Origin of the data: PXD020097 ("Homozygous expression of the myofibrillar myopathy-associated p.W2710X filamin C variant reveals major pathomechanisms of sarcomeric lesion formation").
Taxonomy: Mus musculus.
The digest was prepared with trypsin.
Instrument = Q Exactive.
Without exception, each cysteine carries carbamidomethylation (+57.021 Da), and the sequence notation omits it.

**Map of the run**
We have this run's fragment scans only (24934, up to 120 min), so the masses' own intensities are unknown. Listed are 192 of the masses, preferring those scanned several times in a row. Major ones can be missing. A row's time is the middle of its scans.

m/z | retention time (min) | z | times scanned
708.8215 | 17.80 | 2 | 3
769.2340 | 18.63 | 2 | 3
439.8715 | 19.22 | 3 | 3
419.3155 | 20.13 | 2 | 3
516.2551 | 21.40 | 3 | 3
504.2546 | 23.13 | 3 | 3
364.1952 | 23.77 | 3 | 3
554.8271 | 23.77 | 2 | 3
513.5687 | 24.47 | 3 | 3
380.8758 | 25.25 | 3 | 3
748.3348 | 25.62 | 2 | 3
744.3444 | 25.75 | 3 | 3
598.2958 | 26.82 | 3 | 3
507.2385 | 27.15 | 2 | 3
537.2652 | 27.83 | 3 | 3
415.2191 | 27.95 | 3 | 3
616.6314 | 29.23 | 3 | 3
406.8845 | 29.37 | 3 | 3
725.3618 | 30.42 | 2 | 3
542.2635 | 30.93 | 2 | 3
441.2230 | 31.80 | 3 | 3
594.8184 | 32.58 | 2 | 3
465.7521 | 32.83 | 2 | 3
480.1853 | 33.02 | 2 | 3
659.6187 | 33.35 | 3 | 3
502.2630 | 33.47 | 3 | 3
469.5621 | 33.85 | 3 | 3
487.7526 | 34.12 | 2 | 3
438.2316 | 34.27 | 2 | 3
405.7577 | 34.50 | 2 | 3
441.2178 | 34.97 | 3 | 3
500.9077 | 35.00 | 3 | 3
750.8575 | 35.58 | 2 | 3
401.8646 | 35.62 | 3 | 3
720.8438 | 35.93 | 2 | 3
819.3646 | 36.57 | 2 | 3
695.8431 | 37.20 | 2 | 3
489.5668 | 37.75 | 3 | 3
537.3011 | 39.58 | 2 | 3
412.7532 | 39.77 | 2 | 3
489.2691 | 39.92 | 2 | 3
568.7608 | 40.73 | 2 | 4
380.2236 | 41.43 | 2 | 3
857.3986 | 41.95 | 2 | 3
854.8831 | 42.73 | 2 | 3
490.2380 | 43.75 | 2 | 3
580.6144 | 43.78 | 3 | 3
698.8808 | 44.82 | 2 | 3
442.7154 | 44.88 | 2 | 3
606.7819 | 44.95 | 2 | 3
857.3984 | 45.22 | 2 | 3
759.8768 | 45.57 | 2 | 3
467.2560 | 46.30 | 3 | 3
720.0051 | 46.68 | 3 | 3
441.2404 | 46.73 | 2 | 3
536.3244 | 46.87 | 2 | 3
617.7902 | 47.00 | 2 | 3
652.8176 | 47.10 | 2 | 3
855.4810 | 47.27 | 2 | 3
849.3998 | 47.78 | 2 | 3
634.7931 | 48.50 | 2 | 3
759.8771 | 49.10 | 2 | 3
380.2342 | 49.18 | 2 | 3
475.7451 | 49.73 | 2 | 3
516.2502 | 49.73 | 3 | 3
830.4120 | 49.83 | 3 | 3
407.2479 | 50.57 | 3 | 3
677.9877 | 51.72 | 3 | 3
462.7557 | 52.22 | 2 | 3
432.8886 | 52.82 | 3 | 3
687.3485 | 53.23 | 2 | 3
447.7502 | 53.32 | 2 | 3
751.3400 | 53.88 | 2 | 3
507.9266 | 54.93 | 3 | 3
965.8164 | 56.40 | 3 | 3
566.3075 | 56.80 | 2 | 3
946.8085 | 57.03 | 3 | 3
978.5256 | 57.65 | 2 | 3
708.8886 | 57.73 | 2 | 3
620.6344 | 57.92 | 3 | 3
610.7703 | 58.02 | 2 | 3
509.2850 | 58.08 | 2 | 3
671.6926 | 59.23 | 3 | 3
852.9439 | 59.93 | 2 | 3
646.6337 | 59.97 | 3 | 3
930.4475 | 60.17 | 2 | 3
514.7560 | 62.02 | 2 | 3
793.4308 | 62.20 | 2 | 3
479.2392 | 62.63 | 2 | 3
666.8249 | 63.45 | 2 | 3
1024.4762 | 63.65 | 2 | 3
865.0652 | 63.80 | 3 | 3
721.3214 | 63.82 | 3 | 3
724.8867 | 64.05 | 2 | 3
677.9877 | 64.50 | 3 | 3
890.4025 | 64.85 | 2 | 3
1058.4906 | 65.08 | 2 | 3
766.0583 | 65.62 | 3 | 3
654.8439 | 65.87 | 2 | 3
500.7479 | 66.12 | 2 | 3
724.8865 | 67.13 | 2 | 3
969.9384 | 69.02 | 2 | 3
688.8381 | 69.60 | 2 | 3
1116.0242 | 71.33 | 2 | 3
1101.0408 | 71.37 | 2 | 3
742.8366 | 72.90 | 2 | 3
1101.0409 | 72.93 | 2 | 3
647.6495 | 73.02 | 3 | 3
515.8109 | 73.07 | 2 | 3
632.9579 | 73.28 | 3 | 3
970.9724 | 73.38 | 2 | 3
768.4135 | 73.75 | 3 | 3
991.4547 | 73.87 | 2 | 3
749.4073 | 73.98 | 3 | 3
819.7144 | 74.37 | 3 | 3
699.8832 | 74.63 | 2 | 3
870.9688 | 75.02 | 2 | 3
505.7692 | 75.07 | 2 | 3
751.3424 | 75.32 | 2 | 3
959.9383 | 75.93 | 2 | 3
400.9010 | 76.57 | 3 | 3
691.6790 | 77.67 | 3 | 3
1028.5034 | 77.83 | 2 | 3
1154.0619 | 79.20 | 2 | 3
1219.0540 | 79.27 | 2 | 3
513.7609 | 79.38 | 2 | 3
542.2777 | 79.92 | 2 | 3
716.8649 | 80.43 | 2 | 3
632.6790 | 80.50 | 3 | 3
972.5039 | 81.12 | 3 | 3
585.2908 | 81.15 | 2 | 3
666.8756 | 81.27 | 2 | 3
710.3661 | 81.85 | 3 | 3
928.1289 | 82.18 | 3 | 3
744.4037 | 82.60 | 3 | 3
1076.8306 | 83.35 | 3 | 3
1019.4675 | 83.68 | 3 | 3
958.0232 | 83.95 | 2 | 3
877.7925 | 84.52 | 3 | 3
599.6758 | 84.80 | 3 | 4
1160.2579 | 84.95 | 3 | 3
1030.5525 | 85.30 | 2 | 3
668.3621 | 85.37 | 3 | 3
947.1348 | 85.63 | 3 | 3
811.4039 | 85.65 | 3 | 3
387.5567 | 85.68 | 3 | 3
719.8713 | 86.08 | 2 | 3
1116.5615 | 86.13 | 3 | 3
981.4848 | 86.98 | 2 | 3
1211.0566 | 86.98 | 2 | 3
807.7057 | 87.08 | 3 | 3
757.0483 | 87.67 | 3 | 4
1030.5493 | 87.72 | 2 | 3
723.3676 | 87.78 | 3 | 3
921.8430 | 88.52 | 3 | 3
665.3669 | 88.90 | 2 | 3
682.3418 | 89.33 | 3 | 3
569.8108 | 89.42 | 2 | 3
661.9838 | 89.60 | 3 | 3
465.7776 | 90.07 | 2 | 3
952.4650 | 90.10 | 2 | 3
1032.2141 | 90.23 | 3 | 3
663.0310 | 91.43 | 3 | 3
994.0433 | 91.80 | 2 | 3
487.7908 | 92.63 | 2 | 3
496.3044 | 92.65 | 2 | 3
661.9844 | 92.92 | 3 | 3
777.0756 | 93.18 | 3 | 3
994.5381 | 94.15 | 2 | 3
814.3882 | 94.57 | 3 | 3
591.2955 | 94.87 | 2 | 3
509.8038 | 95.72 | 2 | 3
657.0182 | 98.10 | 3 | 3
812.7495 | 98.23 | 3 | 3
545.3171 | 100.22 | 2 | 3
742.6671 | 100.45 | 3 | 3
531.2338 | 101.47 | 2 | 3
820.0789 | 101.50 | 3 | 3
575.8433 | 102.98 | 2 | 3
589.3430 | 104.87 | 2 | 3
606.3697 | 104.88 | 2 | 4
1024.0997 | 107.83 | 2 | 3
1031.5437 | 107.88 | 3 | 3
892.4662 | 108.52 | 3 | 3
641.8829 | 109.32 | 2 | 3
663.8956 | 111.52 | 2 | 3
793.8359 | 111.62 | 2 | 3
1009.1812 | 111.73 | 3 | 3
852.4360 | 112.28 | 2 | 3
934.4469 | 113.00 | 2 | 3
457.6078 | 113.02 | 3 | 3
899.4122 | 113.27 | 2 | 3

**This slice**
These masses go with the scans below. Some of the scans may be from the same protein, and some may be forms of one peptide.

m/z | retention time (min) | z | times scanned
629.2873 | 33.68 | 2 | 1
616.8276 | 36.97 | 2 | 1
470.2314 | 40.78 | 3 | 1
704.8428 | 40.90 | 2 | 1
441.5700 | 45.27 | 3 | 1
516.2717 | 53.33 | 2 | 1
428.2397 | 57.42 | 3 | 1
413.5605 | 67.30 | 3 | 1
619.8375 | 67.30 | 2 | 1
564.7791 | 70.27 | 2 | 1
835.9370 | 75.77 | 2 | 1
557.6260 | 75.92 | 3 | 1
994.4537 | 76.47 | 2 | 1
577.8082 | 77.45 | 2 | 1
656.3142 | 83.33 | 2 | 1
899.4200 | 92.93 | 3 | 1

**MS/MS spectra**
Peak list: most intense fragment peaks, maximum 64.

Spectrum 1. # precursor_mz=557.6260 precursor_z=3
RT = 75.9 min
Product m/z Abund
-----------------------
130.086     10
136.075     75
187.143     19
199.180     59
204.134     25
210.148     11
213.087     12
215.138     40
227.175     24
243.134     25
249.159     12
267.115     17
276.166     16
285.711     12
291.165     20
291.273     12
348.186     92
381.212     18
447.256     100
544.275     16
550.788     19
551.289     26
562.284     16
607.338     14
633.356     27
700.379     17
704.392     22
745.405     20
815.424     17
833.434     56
Proposed sequence: ELVGYYIEASVVGSGK
Confidence: confident, 99%
From: Myomesin-1 (Myom1, Q62234)
Peaks accounted for: 447.256 y5, 348.186 y4, 136.075 imm Y, 833.434 y9, 215.138 a2, 633.356 y7, 204.134 y2, 243.134 b2, 704.392 y8, 291.165 y3, 381.212 b4-H2O, 815.424 y9-H2O, 562.284 b5, 544.275 b5-H2O, 130.086 y1-NH3

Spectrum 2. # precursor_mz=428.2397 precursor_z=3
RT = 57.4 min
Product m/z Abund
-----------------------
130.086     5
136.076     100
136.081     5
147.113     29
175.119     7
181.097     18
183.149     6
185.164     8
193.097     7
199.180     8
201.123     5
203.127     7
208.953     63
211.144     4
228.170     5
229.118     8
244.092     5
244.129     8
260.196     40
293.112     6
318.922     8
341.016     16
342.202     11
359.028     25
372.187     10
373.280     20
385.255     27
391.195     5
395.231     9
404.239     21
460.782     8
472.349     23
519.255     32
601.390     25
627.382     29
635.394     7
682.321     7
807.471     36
Proposed sequence: KDAGFYEVILK
Confidence: confident, 99%
From: Myomesin-1 (Myom1, Q62234)
Peaks accounted for: 136.076 imm Y, 260.196 y2, 519.255 b5, 147.113 y1, 601.390 y5, 472.349 y4, 373.280 y3, 342.202 internal-EVI, 372.187 b4, 244.129 b2, 229.118 internal-EV, 682.321 b6, 293.112 internal-YE, 244.092 internal-DAG, 130.086 y1-NH3, 201.123 internal-EV-CO

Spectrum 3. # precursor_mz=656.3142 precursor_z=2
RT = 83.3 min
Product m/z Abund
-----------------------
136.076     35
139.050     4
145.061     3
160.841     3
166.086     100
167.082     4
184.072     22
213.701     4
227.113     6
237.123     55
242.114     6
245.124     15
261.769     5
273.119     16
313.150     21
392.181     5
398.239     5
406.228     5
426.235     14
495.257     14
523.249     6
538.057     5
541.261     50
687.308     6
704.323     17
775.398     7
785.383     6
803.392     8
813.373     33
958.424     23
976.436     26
Proposed sequence: GSGAPSGALDYVAF
Confidence: fairly confident, 90%
From: Alpha-actinin-3 (Actn3, O88990)
Peaks accounted for: 166.086 y1, 237.123 y2, 541.261 internal-PSGALD, 136.076 imm Y, 813.373 b10, 976.436 b11, 958.424 b11-H2O, 184.072 b3-H2O, 313.150 internal-SGAP, 273.119 b4, 245.124 a4, 426.235 internal-PSGAL, 785.383 a10, 242.114 internal-PSG, 392.181 internal-LDY, 145.061 b2

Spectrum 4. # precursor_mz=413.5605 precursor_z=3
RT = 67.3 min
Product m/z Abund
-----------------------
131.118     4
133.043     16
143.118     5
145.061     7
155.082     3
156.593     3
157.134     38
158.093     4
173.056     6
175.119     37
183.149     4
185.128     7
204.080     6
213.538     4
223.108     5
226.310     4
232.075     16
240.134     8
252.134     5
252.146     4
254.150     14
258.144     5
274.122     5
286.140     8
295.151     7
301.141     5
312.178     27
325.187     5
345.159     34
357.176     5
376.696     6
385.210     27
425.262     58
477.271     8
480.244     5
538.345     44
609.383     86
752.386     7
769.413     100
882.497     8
Proposed sequence: DGLALCALIHR
Confidence: confident, 99%
From: Alpha-actinin-3 (Actn3, O88990)
Peaks accounted for: 769.413 y6, 609.383 y5, 425.262 y3, 538.345 y4, 157.134 internal-LA-CO, 175.119 y1, 345.159 internal-ALC, 312.178 y2, 385.210 y6++, 232.075 internal-CA, 133.043 imm C(cam), 882.497 y7, 286.140 b3, 477.271 y8++, 295.151 y2-NH3, 145.061 a2, 185.128 internal-LA, 752.386 y6-NH3, 204.080 internal-CA-CO, 173.056 b2, 376.696 y6-NH3++, 258.144 a3, 357.176 b4, 274.122 internal-LC, 158.093 y1-NH3, 156.593 y2++

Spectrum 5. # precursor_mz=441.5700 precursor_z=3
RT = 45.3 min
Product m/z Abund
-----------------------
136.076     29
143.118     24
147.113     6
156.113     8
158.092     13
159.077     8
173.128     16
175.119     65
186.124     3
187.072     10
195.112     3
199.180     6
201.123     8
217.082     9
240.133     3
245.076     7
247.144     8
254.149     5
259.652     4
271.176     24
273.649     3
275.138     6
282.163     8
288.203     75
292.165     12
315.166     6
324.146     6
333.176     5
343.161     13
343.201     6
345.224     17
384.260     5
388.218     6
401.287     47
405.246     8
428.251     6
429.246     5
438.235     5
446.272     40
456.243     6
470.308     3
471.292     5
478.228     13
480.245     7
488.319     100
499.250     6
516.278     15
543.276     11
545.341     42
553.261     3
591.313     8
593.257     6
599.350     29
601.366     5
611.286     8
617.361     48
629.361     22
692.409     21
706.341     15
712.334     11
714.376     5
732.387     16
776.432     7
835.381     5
Proposed sequence: YKGELDESLLR
Confidence: confident, 99%
From: Myomesin-1 (Myom1, Q62234)
Peaks accounted for: 488.319 y4, 288.203 y2, 175.119 y1, 617.361 y5, 401.287 y3, 136.076 imm Y, 599.350 y5-H2O, 271.176 y2-NH3, 732.387 y6, 173.128 internal-SL-CO, 706.341 b6, 158.092 y1-NH3, 478.228 b4, 292.165 b2, 187.072 internal-GE, 217.082 internal-ES, 159.077 internal-GE-CO, 591.313 b5, 201.123 internal-SL, 245.076 internal-DE, 275.138 b2-NH3, 315.166 internal-KGE, 428.251 internal-KGEL, 714.376 y6-H2O, 384.260 y3-NH3, 471.292 y4-NH3, 835.381 b7, 186.124 internal-KG, 470.308 y4-H2O
Probably co-isolated: KTSAQLFVTGIR (3+), giving 345.224 y3, 388.218 b4, 446.272 y4, 516.278 b5, 545.341 y5, 629.361 b6, 692.409 y6, 776.432 b7

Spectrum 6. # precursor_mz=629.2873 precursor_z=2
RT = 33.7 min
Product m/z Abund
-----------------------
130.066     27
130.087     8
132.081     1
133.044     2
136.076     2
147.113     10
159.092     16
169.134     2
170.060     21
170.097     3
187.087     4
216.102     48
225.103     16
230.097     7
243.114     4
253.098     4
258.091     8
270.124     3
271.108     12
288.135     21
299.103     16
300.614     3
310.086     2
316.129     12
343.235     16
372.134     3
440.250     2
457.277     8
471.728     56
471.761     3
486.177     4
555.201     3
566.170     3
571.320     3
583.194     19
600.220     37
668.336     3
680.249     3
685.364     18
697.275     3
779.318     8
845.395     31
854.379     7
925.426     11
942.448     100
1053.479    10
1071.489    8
Proposed sequence: WEPCNNNPVK
Confidence: confident, 99%
From: Myomesin-1 (Myom1, Q62234)
Peaks accounted for: 942.448 y8, 471.728 y8++, 600.220 internal-PCNNN, 845.395 y7, 288.135 a2, 685.364 y6, 159.092 imm W, 343.235 y3, 316.129 b2, 925.426 y8-NH3, 1053.479 y9-H2O, 147.113 y1, 258.091 internal-PC, 1071.489 y9, 130.087 y1-NH3, 457.277 y4, 230.097 internal-PC-CO, 486.177 internal-PCNN, 697.275 internal-PCNNNP, 668.336 y6-NH3, 555.201 b4-H2O, 571.320 y5, 372.134 internal-PCN, 440.250 y4-NH3, 133.044 imm C(cam)

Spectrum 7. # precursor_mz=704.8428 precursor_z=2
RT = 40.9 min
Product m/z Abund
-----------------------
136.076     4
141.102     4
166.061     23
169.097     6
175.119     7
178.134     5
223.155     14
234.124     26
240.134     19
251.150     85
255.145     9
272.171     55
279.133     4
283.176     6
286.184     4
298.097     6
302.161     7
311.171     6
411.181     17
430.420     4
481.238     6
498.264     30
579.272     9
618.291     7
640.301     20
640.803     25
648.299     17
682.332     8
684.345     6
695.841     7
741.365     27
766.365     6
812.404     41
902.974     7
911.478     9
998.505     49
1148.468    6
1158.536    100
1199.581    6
Proposed sequence: LHCSVAGWPEPR
Confidence: confident, 99%
From: Myomesin-1 (Myom1, Q62234)
Peaks accounted for: 1158.536 y10, 251.150 b2, 272.171 y2, 998.505 y9, 812.404 y7, 498.264 y4, 741.365 y6, 411.181 b3, 648.299 y11++, 223.155 a2, 255.145 y2-NH3, 579.272 b5-H2O, 911.478 y8, 695.841 parent-H2O++, 175.119 y1, 481.238 y4-NH3, 684.345 y5, 298.097 internal-HC

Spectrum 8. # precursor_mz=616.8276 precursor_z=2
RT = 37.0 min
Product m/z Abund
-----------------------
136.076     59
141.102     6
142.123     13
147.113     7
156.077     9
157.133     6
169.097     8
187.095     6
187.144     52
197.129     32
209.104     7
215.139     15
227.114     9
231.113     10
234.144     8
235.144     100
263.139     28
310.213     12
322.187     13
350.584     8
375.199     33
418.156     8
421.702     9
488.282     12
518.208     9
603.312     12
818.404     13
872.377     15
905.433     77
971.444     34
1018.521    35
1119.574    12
Proposed sequence: ITLSSQDINNK
Confidence: confident, 99%
From: Alpha-actinin-3 (Actn3, O88990)
Peaks accounted for: 905.433 y8, 187.144 a2, 1018.521 y9, 375.199 y3, 197.129 b2-H2O, 215.139 b2, 818.404 y7, 310.213 b3-H2O, 1119.574 y10, 603.312 y5, 488.282 y4, 418.156 internal-SSQD, 147.113 y1

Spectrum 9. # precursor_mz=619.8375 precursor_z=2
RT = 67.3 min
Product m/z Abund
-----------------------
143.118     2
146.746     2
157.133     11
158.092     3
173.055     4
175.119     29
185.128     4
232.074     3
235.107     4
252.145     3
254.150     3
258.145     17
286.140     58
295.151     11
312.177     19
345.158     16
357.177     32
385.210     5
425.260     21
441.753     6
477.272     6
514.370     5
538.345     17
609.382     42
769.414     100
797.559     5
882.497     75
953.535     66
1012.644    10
The same neutral mass as scan 4, at another charge and at about the same time. Shared peaks include that scan's y2, y3, y4, y5, y6, y6++, y7 and y8++.
Proposed sequence: DGLALCALIHR
Confidence: confident, 99%
From: Alpha-actinin-3 (Actn3, O88990)
Peaks accounted for: 769.414 y6, 882.497 y7, 953.535 y8, 286.140 b3, 609.382 y5, 357.177 b4, 175.119 y1, 425.260 y3, 312.177 y2, 538.345 y4, 258.145 a3, 345.158 internal-ALC, 157.133 internal-LA-CO, 295.151 y2-NH3, 441.753 y7++, 477.272 y8++, 385.210 y6++, 185.128 internal-LA, 173.055 b2, 158.092 y1-NH3, 232.074 internal-CA

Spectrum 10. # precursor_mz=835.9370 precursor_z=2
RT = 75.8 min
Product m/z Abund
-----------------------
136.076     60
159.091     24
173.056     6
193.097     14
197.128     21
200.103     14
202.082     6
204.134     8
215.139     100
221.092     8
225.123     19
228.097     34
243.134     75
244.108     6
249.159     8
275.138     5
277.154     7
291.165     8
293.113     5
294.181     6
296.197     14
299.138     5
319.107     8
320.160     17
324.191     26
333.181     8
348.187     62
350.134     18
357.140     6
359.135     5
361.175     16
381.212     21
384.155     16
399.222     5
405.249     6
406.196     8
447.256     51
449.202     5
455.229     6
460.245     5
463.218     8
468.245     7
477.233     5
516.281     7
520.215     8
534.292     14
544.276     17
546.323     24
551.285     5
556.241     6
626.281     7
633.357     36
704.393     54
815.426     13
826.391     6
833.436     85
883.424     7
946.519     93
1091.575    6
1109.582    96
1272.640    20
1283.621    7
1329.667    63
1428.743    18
Same neutral mass as scan 1, at another charge and at about the same time. Recurring here: that scan's b2, y2, y3, y4, y5, y7, y8 and y9.
Proposed sequence: ELVGYYIEASVVGSGK
Confidence: confident, 99%
From: Myomesin-1 (Myom1, Q62234)
Peaks accounted for: 215.139 a2, 1109.582 y11, 946.519 y10, 833.436 y9, 243.134 b2, 1329.667 y13, 348.187 y4, 136.076 imm Y, 704.393 y8, 447.256 y5, 633.357 y7, 324.191 b3-H2O, 546.323 y6, 381.212 b4-H2O, 1272.640 y12, 225.123 b2-H2O, 1428.743 y14, 544.276 b5-H2O, 320.160 internal-VGY, 384.155 internal-GYY, 193.097 internal-GY-CO, 815.426 y9-H2O, 249.159 internal-YI-CO, 291.165 y3, 406.196 internal-YIE, 221.092 internal-GY, 204.134 y2, 277.154 internal-YI, 1091.575 y11-H2O, 202.082 internal-GSG, 399.222 b4, 477.233 internal-YIEA

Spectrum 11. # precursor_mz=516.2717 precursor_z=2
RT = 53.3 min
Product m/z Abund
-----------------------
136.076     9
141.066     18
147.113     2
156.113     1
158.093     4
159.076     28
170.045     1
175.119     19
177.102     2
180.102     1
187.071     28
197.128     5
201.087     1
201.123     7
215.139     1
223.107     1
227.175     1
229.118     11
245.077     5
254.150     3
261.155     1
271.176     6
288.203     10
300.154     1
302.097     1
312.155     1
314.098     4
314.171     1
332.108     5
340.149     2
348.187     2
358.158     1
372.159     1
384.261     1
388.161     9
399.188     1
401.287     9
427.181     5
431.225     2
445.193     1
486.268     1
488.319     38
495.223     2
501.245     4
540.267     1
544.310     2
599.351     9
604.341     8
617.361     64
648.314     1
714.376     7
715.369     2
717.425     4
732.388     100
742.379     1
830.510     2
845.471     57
Against scan 5, the neutral mass is about 291.16 Da lighter. The peaks in common include scan 5's y1, y2, y3, y4, y5 and y6. Shifted by that mass: that scan's b4 to 187.071 (b2 here), b5 to 300.154 (b3 here).
Proposed sequence: GELDESLLR
Confidence: confident, 99%
From: Myomesin-1 (Myom1, Q62234)
Peaks accounted for: 732.388 y6, 617.361 y5, 845.471 y7, 488.319 y4, 187.071 b2, 159.076 a2, 175.119 y1, 229.118 internal-LD, 288.203 y2, 599.351 y5-H2O, 401.287 y3, 201.123 internal-SL, 714.376 y6-H2O, 271.176 y2-NH3, 245.077 internal-DE, 332.108 internal-DES, 314.098 internal-DES-H2O, 158.093 y1-NH3, 340.149 internal-ELD-H2O, 715.369 y6-NH3, 445.193 internal-LDES, 384.261 y3-NH3, 300.154 b3, 358.158 internal-ELD, 227.175 internal-LL

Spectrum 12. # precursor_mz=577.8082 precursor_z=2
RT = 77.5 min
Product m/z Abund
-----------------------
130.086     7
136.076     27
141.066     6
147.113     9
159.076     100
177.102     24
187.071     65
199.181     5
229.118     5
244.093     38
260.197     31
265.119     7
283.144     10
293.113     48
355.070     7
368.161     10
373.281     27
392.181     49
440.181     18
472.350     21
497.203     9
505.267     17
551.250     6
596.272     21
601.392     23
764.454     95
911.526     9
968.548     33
Against scan 2, this peptide measures about 128.10 Da lighter. Shared peaks include scan 2's y1, y2, y3, y4 and y5. Shifted by that mass: that scan's b4 to 244.093 (b3 here).
Proposed sequence: DAGFYEVILK
Confidence: confident, 99%
From: Myomesin-1 (Myom1, Q62234)
Peaks accounted for: 159.076 a2, 764.454 y6, 187.071 b2, 392.181 internal-YEV, 293.113 internal-YE, 244.093 b3, 968.548 y8, 260.197 y2, 373.281 y3, 136.076 imm Y, 601.392 y5, 472.350 y4, 440.181 internal-FYE, 505.267 internal-YEVI, 368.161 internal-GFY, 911.526 y7, 497.203 internal-GFYE, 147.113 y1, 130.086 y1-NH3, 265.119 internal-YE-CO, 229.118 internal-EV

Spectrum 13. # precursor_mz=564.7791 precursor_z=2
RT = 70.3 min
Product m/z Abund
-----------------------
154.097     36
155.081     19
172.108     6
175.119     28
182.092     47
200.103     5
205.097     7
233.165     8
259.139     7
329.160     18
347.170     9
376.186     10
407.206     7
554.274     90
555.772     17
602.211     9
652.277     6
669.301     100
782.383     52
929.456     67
Proposed sequence: QAFIDFMTR
Confidence: confident, 99%
From: Alpha-actinin-3 (Actn3, O88990)
Peaks accounted for: 669.301 y5, 554.274 y4, 929.456 y7, 782.383 y6, 182.092 b2-H2O, 175.119 y1, 329.160 b3-H2O, 555.772 parent-H2O++, 376.186 internal-FID, 347.170 b3, 407.206 y3, 259.139 y2-NH3, 652.277 y5-NH3, 172.108 a2, 200.103 b2

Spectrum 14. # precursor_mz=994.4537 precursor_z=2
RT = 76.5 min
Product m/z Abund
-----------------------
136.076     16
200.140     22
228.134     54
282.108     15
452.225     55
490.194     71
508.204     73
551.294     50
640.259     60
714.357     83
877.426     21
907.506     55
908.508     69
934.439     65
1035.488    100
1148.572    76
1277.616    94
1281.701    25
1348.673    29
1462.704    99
Proposed sequence: [-17.0265]-QPDTTGGAEITGYYVNYR
Confidence: confident, 99%
From: Myomesin-1 (Myom1, Q62234)
Peaks accounted for: 1035.488 y8, 1462.704 y13, 1277.616 y10, 714.357 y5, 1148.572 y9, 508.204 b5-H2O, 934.439 y7, 640.259 b7, 452.225 y3, 551.294 y4, 877.426 y6, 136.076 imm Y

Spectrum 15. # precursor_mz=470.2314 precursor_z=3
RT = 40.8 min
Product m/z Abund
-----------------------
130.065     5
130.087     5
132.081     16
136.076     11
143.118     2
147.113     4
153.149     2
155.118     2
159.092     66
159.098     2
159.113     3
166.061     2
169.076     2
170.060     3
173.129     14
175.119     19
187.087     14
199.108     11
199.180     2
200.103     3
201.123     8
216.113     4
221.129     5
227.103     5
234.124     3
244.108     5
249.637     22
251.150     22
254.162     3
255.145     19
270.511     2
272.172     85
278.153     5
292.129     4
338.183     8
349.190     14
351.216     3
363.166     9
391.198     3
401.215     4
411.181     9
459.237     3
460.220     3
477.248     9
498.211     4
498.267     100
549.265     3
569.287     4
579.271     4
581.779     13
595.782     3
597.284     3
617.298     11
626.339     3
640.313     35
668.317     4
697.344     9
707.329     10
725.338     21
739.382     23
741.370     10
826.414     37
The same neutral mass as scan 7, in a different charge state and at about the same time. Recurring here: scan 7's b2, b3, y1, y2, y4 and y6.
Proposed sequence: LHCSVAGWPEPR
Confidence: confident, 99%
From: Myomesin-1 (Myom1, Q62234)
Peaks accounted for: 498.267 y4, 272.172 y2, 159.092 imm W, 249.637 y4++, 251.150 b2, 725.338 b7, 175.119 y1, 255.145 y2-NH3, 199.108 internal-PE-CO, 707.329 b7-H2O, 741.370 y6, 697.344 a7, 411.181 b3, 244.108 internal-GW, 227.103 internal-PE, 401.215 y3, 216.113 internal-GW-CO, 668.317 b6, 579.271 b5-H2O, 498.211 b4, 569.287 a5, 254.162 y2-H2O, 597.284 b5

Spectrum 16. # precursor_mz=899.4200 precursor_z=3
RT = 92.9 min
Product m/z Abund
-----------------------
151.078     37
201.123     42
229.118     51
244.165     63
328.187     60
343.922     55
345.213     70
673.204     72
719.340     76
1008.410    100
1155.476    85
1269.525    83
Proposed sequence: EVVVSVDDDGVISLNFECDQMTPK
Confidence: fairly confident, 90%
From: Myomesin-1 (Myom1, Q62234)
Peaks accounted for: 1008.410 y8, 1155.476 y9, 1269.525 y10, 719.340 y6, 345.213 y3, 244.165 y2, 328.187 b3, 229.118 b2, 201.123 a2

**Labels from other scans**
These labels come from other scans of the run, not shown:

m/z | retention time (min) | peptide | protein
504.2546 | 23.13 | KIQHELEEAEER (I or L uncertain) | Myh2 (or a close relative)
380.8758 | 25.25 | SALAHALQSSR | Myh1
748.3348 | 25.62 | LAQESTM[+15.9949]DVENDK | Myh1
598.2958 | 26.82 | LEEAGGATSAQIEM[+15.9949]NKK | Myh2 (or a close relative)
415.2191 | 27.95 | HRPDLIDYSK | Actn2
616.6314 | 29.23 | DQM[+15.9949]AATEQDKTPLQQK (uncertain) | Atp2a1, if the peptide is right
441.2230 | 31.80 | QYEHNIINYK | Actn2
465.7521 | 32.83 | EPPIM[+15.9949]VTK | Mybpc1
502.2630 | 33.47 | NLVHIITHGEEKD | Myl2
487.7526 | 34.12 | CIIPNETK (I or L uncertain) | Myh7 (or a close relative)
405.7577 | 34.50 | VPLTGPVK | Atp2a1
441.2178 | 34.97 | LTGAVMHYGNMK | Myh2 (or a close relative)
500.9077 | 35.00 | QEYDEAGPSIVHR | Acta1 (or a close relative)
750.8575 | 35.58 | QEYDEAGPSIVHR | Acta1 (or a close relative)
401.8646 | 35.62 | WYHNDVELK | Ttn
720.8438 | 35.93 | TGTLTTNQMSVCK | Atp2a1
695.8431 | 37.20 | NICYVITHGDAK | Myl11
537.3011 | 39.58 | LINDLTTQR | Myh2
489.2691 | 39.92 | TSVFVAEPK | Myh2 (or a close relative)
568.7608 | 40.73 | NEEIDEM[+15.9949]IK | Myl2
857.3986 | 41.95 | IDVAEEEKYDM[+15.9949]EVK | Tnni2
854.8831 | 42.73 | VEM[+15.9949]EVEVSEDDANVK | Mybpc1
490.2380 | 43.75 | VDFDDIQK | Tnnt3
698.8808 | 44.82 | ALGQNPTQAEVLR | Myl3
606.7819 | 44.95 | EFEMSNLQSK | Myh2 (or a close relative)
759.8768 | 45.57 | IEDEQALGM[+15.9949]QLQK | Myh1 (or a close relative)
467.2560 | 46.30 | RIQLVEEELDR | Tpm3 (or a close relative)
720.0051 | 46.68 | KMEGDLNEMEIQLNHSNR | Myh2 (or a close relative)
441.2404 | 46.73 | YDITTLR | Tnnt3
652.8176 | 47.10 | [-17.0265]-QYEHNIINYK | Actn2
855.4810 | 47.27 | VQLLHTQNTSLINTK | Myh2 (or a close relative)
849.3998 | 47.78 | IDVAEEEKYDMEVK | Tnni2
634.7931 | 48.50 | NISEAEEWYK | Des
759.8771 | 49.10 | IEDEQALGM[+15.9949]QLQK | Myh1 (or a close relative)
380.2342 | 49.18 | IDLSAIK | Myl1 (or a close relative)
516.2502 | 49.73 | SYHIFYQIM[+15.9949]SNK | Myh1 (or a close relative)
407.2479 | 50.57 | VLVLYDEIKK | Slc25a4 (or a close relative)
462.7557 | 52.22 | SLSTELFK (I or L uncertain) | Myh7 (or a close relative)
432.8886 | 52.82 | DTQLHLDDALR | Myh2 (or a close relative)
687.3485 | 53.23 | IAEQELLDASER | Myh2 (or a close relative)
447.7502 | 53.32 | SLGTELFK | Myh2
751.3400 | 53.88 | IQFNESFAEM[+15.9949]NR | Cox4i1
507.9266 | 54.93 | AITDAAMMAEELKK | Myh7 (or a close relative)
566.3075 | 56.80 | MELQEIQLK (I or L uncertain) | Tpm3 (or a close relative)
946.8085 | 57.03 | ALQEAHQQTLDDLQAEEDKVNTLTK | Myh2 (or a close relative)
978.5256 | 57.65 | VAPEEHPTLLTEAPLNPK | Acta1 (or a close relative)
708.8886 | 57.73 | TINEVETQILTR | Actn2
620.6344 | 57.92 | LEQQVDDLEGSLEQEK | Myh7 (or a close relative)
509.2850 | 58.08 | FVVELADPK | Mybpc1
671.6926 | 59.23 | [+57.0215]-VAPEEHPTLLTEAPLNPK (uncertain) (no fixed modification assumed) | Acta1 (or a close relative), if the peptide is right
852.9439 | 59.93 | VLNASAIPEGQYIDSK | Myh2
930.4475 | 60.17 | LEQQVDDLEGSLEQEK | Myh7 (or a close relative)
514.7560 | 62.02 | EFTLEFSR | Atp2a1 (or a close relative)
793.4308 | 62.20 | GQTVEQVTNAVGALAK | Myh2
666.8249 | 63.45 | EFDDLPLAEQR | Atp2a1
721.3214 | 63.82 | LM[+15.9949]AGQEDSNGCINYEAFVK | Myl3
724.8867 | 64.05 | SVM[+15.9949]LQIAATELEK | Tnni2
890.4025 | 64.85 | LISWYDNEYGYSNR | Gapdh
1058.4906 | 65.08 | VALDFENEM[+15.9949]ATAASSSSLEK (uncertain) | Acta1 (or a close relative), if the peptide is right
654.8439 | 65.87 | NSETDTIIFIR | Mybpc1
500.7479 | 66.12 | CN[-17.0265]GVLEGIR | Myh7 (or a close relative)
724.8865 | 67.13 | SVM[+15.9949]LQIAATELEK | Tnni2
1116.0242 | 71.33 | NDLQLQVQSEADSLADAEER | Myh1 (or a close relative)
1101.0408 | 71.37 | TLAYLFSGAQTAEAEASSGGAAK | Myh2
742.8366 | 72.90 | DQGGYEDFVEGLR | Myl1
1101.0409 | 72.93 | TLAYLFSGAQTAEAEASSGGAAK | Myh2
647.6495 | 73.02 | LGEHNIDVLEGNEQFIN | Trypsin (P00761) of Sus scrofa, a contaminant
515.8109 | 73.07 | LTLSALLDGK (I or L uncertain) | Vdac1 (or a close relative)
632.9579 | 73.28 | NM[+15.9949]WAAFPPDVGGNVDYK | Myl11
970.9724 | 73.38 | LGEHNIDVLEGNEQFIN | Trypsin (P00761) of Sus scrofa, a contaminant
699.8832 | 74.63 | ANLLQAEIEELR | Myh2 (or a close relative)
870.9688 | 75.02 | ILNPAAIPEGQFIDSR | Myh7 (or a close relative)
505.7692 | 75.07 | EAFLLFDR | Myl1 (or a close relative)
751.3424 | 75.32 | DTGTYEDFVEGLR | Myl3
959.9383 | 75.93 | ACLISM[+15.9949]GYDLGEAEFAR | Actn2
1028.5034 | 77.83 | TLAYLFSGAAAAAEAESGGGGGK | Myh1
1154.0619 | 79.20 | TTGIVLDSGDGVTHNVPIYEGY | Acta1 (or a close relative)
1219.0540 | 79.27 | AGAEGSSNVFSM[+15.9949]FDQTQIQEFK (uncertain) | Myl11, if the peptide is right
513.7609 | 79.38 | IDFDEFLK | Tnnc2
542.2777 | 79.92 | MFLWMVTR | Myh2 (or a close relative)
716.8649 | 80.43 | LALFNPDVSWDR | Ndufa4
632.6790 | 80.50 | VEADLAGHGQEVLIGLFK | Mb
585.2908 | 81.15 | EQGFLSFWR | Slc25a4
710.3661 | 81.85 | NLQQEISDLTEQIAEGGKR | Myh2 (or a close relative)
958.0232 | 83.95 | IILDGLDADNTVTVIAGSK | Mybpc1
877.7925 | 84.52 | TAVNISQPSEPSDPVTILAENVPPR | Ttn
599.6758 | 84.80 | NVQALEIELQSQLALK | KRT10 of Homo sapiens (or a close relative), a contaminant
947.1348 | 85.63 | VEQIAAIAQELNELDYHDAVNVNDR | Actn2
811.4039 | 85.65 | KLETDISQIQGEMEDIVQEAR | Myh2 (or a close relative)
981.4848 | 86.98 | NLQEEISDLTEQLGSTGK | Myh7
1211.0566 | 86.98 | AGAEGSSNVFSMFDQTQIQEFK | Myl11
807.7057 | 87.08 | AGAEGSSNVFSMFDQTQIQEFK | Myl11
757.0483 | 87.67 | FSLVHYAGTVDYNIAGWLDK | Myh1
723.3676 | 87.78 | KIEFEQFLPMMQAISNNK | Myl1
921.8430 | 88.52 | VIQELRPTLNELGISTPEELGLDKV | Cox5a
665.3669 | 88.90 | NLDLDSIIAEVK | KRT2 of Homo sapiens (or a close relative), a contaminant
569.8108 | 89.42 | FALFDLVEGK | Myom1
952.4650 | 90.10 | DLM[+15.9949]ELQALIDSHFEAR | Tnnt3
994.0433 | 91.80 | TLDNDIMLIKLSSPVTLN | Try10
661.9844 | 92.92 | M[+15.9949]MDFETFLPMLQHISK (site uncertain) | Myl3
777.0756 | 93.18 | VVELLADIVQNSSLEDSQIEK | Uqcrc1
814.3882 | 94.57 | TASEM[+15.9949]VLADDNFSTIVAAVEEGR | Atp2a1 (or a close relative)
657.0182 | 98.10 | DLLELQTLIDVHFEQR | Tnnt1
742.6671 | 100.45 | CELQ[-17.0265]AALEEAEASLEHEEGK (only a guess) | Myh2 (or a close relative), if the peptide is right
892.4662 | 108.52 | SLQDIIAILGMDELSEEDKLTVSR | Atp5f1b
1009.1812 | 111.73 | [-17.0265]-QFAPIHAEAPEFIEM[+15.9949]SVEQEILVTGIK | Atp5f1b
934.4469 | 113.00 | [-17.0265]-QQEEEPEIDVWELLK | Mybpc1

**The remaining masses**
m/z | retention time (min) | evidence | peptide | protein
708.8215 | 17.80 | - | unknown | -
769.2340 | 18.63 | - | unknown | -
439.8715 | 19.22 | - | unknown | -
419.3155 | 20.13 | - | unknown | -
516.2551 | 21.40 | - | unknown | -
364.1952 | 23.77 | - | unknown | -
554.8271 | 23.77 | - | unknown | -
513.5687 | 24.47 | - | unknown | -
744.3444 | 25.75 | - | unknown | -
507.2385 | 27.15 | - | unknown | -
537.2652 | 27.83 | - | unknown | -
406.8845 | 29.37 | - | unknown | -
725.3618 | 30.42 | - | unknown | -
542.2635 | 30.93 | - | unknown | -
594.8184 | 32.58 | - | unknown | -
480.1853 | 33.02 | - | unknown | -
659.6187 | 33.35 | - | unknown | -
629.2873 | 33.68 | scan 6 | WEPCNNNPVK | Myom1
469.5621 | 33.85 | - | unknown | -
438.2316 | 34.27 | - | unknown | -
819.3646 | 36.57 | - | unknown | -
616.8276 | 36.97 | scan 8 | ITLSSQDINNK | Actn3
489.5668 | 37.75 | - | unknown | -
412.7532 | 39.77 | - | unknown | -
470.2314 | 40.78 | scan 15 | LHCSVAGWPEPR | Myom1
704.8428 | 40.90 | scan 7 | LHCSVAGWPEPR | Myom1
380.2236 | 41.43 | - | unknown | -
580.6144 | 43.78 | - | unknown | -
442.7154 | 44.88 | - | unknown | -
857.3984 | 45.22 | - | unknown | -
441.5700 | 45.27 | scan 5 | YKGELDESLLR | Myom1
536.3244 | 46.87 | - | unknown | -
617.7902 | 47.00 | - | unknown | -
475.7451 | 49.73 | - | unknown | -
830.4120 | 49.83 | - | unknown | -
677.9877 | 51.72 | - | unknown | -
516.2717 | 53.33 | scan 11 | GELDESLLR | Myom1
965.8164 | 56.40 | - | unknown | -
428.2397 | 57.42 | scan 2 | KDAGFYEVILK | Myom1
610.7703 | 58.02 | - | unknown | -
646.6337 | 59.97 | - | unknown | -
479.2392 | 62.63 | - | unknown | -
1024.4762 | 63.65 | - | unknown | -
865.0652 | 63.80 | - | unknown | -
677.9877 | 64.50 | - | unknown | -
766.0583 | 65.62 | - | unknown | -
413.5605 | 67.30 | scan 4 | DGLALCALIHR | Actn3
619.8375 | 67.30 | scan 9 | DGLALCALIHR | Actn3
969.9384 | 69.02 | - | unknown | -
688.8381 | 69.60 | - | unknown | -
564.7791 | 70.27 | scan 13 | QAFIDFMTR | Actn3
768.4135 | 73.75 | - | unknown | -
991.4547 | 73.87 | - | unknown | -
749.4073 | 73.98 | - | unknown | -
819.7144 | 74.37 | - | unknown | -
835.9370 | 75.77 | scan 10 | ELVGYYIEASVVGSGK | Myom1
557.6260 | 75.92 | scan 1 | ELVGYYIEASVVGSGK | Myom1
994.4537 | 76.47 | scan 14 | [-17.0265]-QPDTTGGAEITGYYVNYR | Myom1
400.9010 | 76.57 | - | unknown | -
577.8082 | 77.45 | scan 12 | DAGFYEVILK | Myom1
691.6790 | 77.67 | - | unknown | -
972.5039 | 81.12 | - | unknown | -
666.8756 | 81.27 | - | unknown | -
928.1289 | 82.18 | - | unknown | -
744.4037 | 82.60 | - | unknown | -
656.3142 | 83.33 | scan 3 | GSGAPSGALDYVAF | Actn3
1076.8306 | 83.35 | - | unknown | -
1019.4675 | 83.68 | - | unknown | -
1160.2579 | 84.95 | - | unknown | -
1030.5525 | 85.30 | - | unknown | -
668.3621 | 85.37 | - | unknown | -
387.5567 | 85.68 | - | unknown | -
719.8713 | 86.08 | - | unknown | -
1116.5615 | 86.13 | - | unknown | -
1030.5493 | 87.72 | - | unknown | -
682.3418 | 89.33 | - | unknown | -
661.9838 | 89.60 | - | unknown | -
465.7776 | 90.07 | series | probably a PEG-type polymer or detergent, one of a series with steps of C2H4O | -
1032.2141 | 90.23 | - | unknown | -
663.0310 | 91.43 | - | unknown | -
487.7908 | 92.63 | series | probably a PEG-type polymer or detergent, one of a series with steps of C2H4O | -
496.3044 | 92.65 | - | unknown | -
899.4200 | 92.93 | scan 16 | EVVVSVDDDGVISLNFECDQMTPK | Myom1
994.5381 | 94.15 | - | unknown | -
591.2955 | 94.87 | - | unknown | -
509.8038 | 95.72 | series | probably a PEG-type polymer or detergent, one of a series with steps of C2H4O | -
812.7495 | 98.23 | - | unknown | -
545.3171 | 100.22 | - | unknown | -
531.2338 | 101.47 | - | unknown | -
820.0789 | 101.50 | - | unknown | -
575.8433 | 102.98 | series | probably a PEG-type polymer or detergent, one of a series with steps of C2H4O | -
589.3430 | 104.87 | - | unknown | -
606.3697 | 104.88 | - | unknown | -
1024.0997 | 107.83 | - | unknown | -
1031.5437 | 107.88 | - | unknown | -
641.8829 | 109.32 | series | probably a PEG-type polymer or detergent, one of a series with steps of C2H4O | -
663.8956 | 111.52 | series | probably a PEG-type polymer or detergent, one of a series with steps of C2H4O | -
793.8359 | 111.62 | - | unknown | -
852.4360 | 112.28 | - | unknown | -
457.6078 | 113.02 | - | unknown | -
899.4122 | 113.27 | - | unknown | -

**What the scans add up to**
- Scans 1, 2, 5, 6, 7, 10, 11, 12, 14, 15 and 16: 9 peptides of Myomesin-1 (Myom1, Q62234). These scans cover residues 277-288, 353-363, 747-772, 938-955, 1125-1148 and 1403-1413 of its 1667 residues.
- Scans 3, 4, 8, 9 and 13: 4 peptides of Alpha-actinin-3 (Actn3, O88990). These scans cover residues 188-198, 606-616, 818-826 and 877-890 of its 900 residues.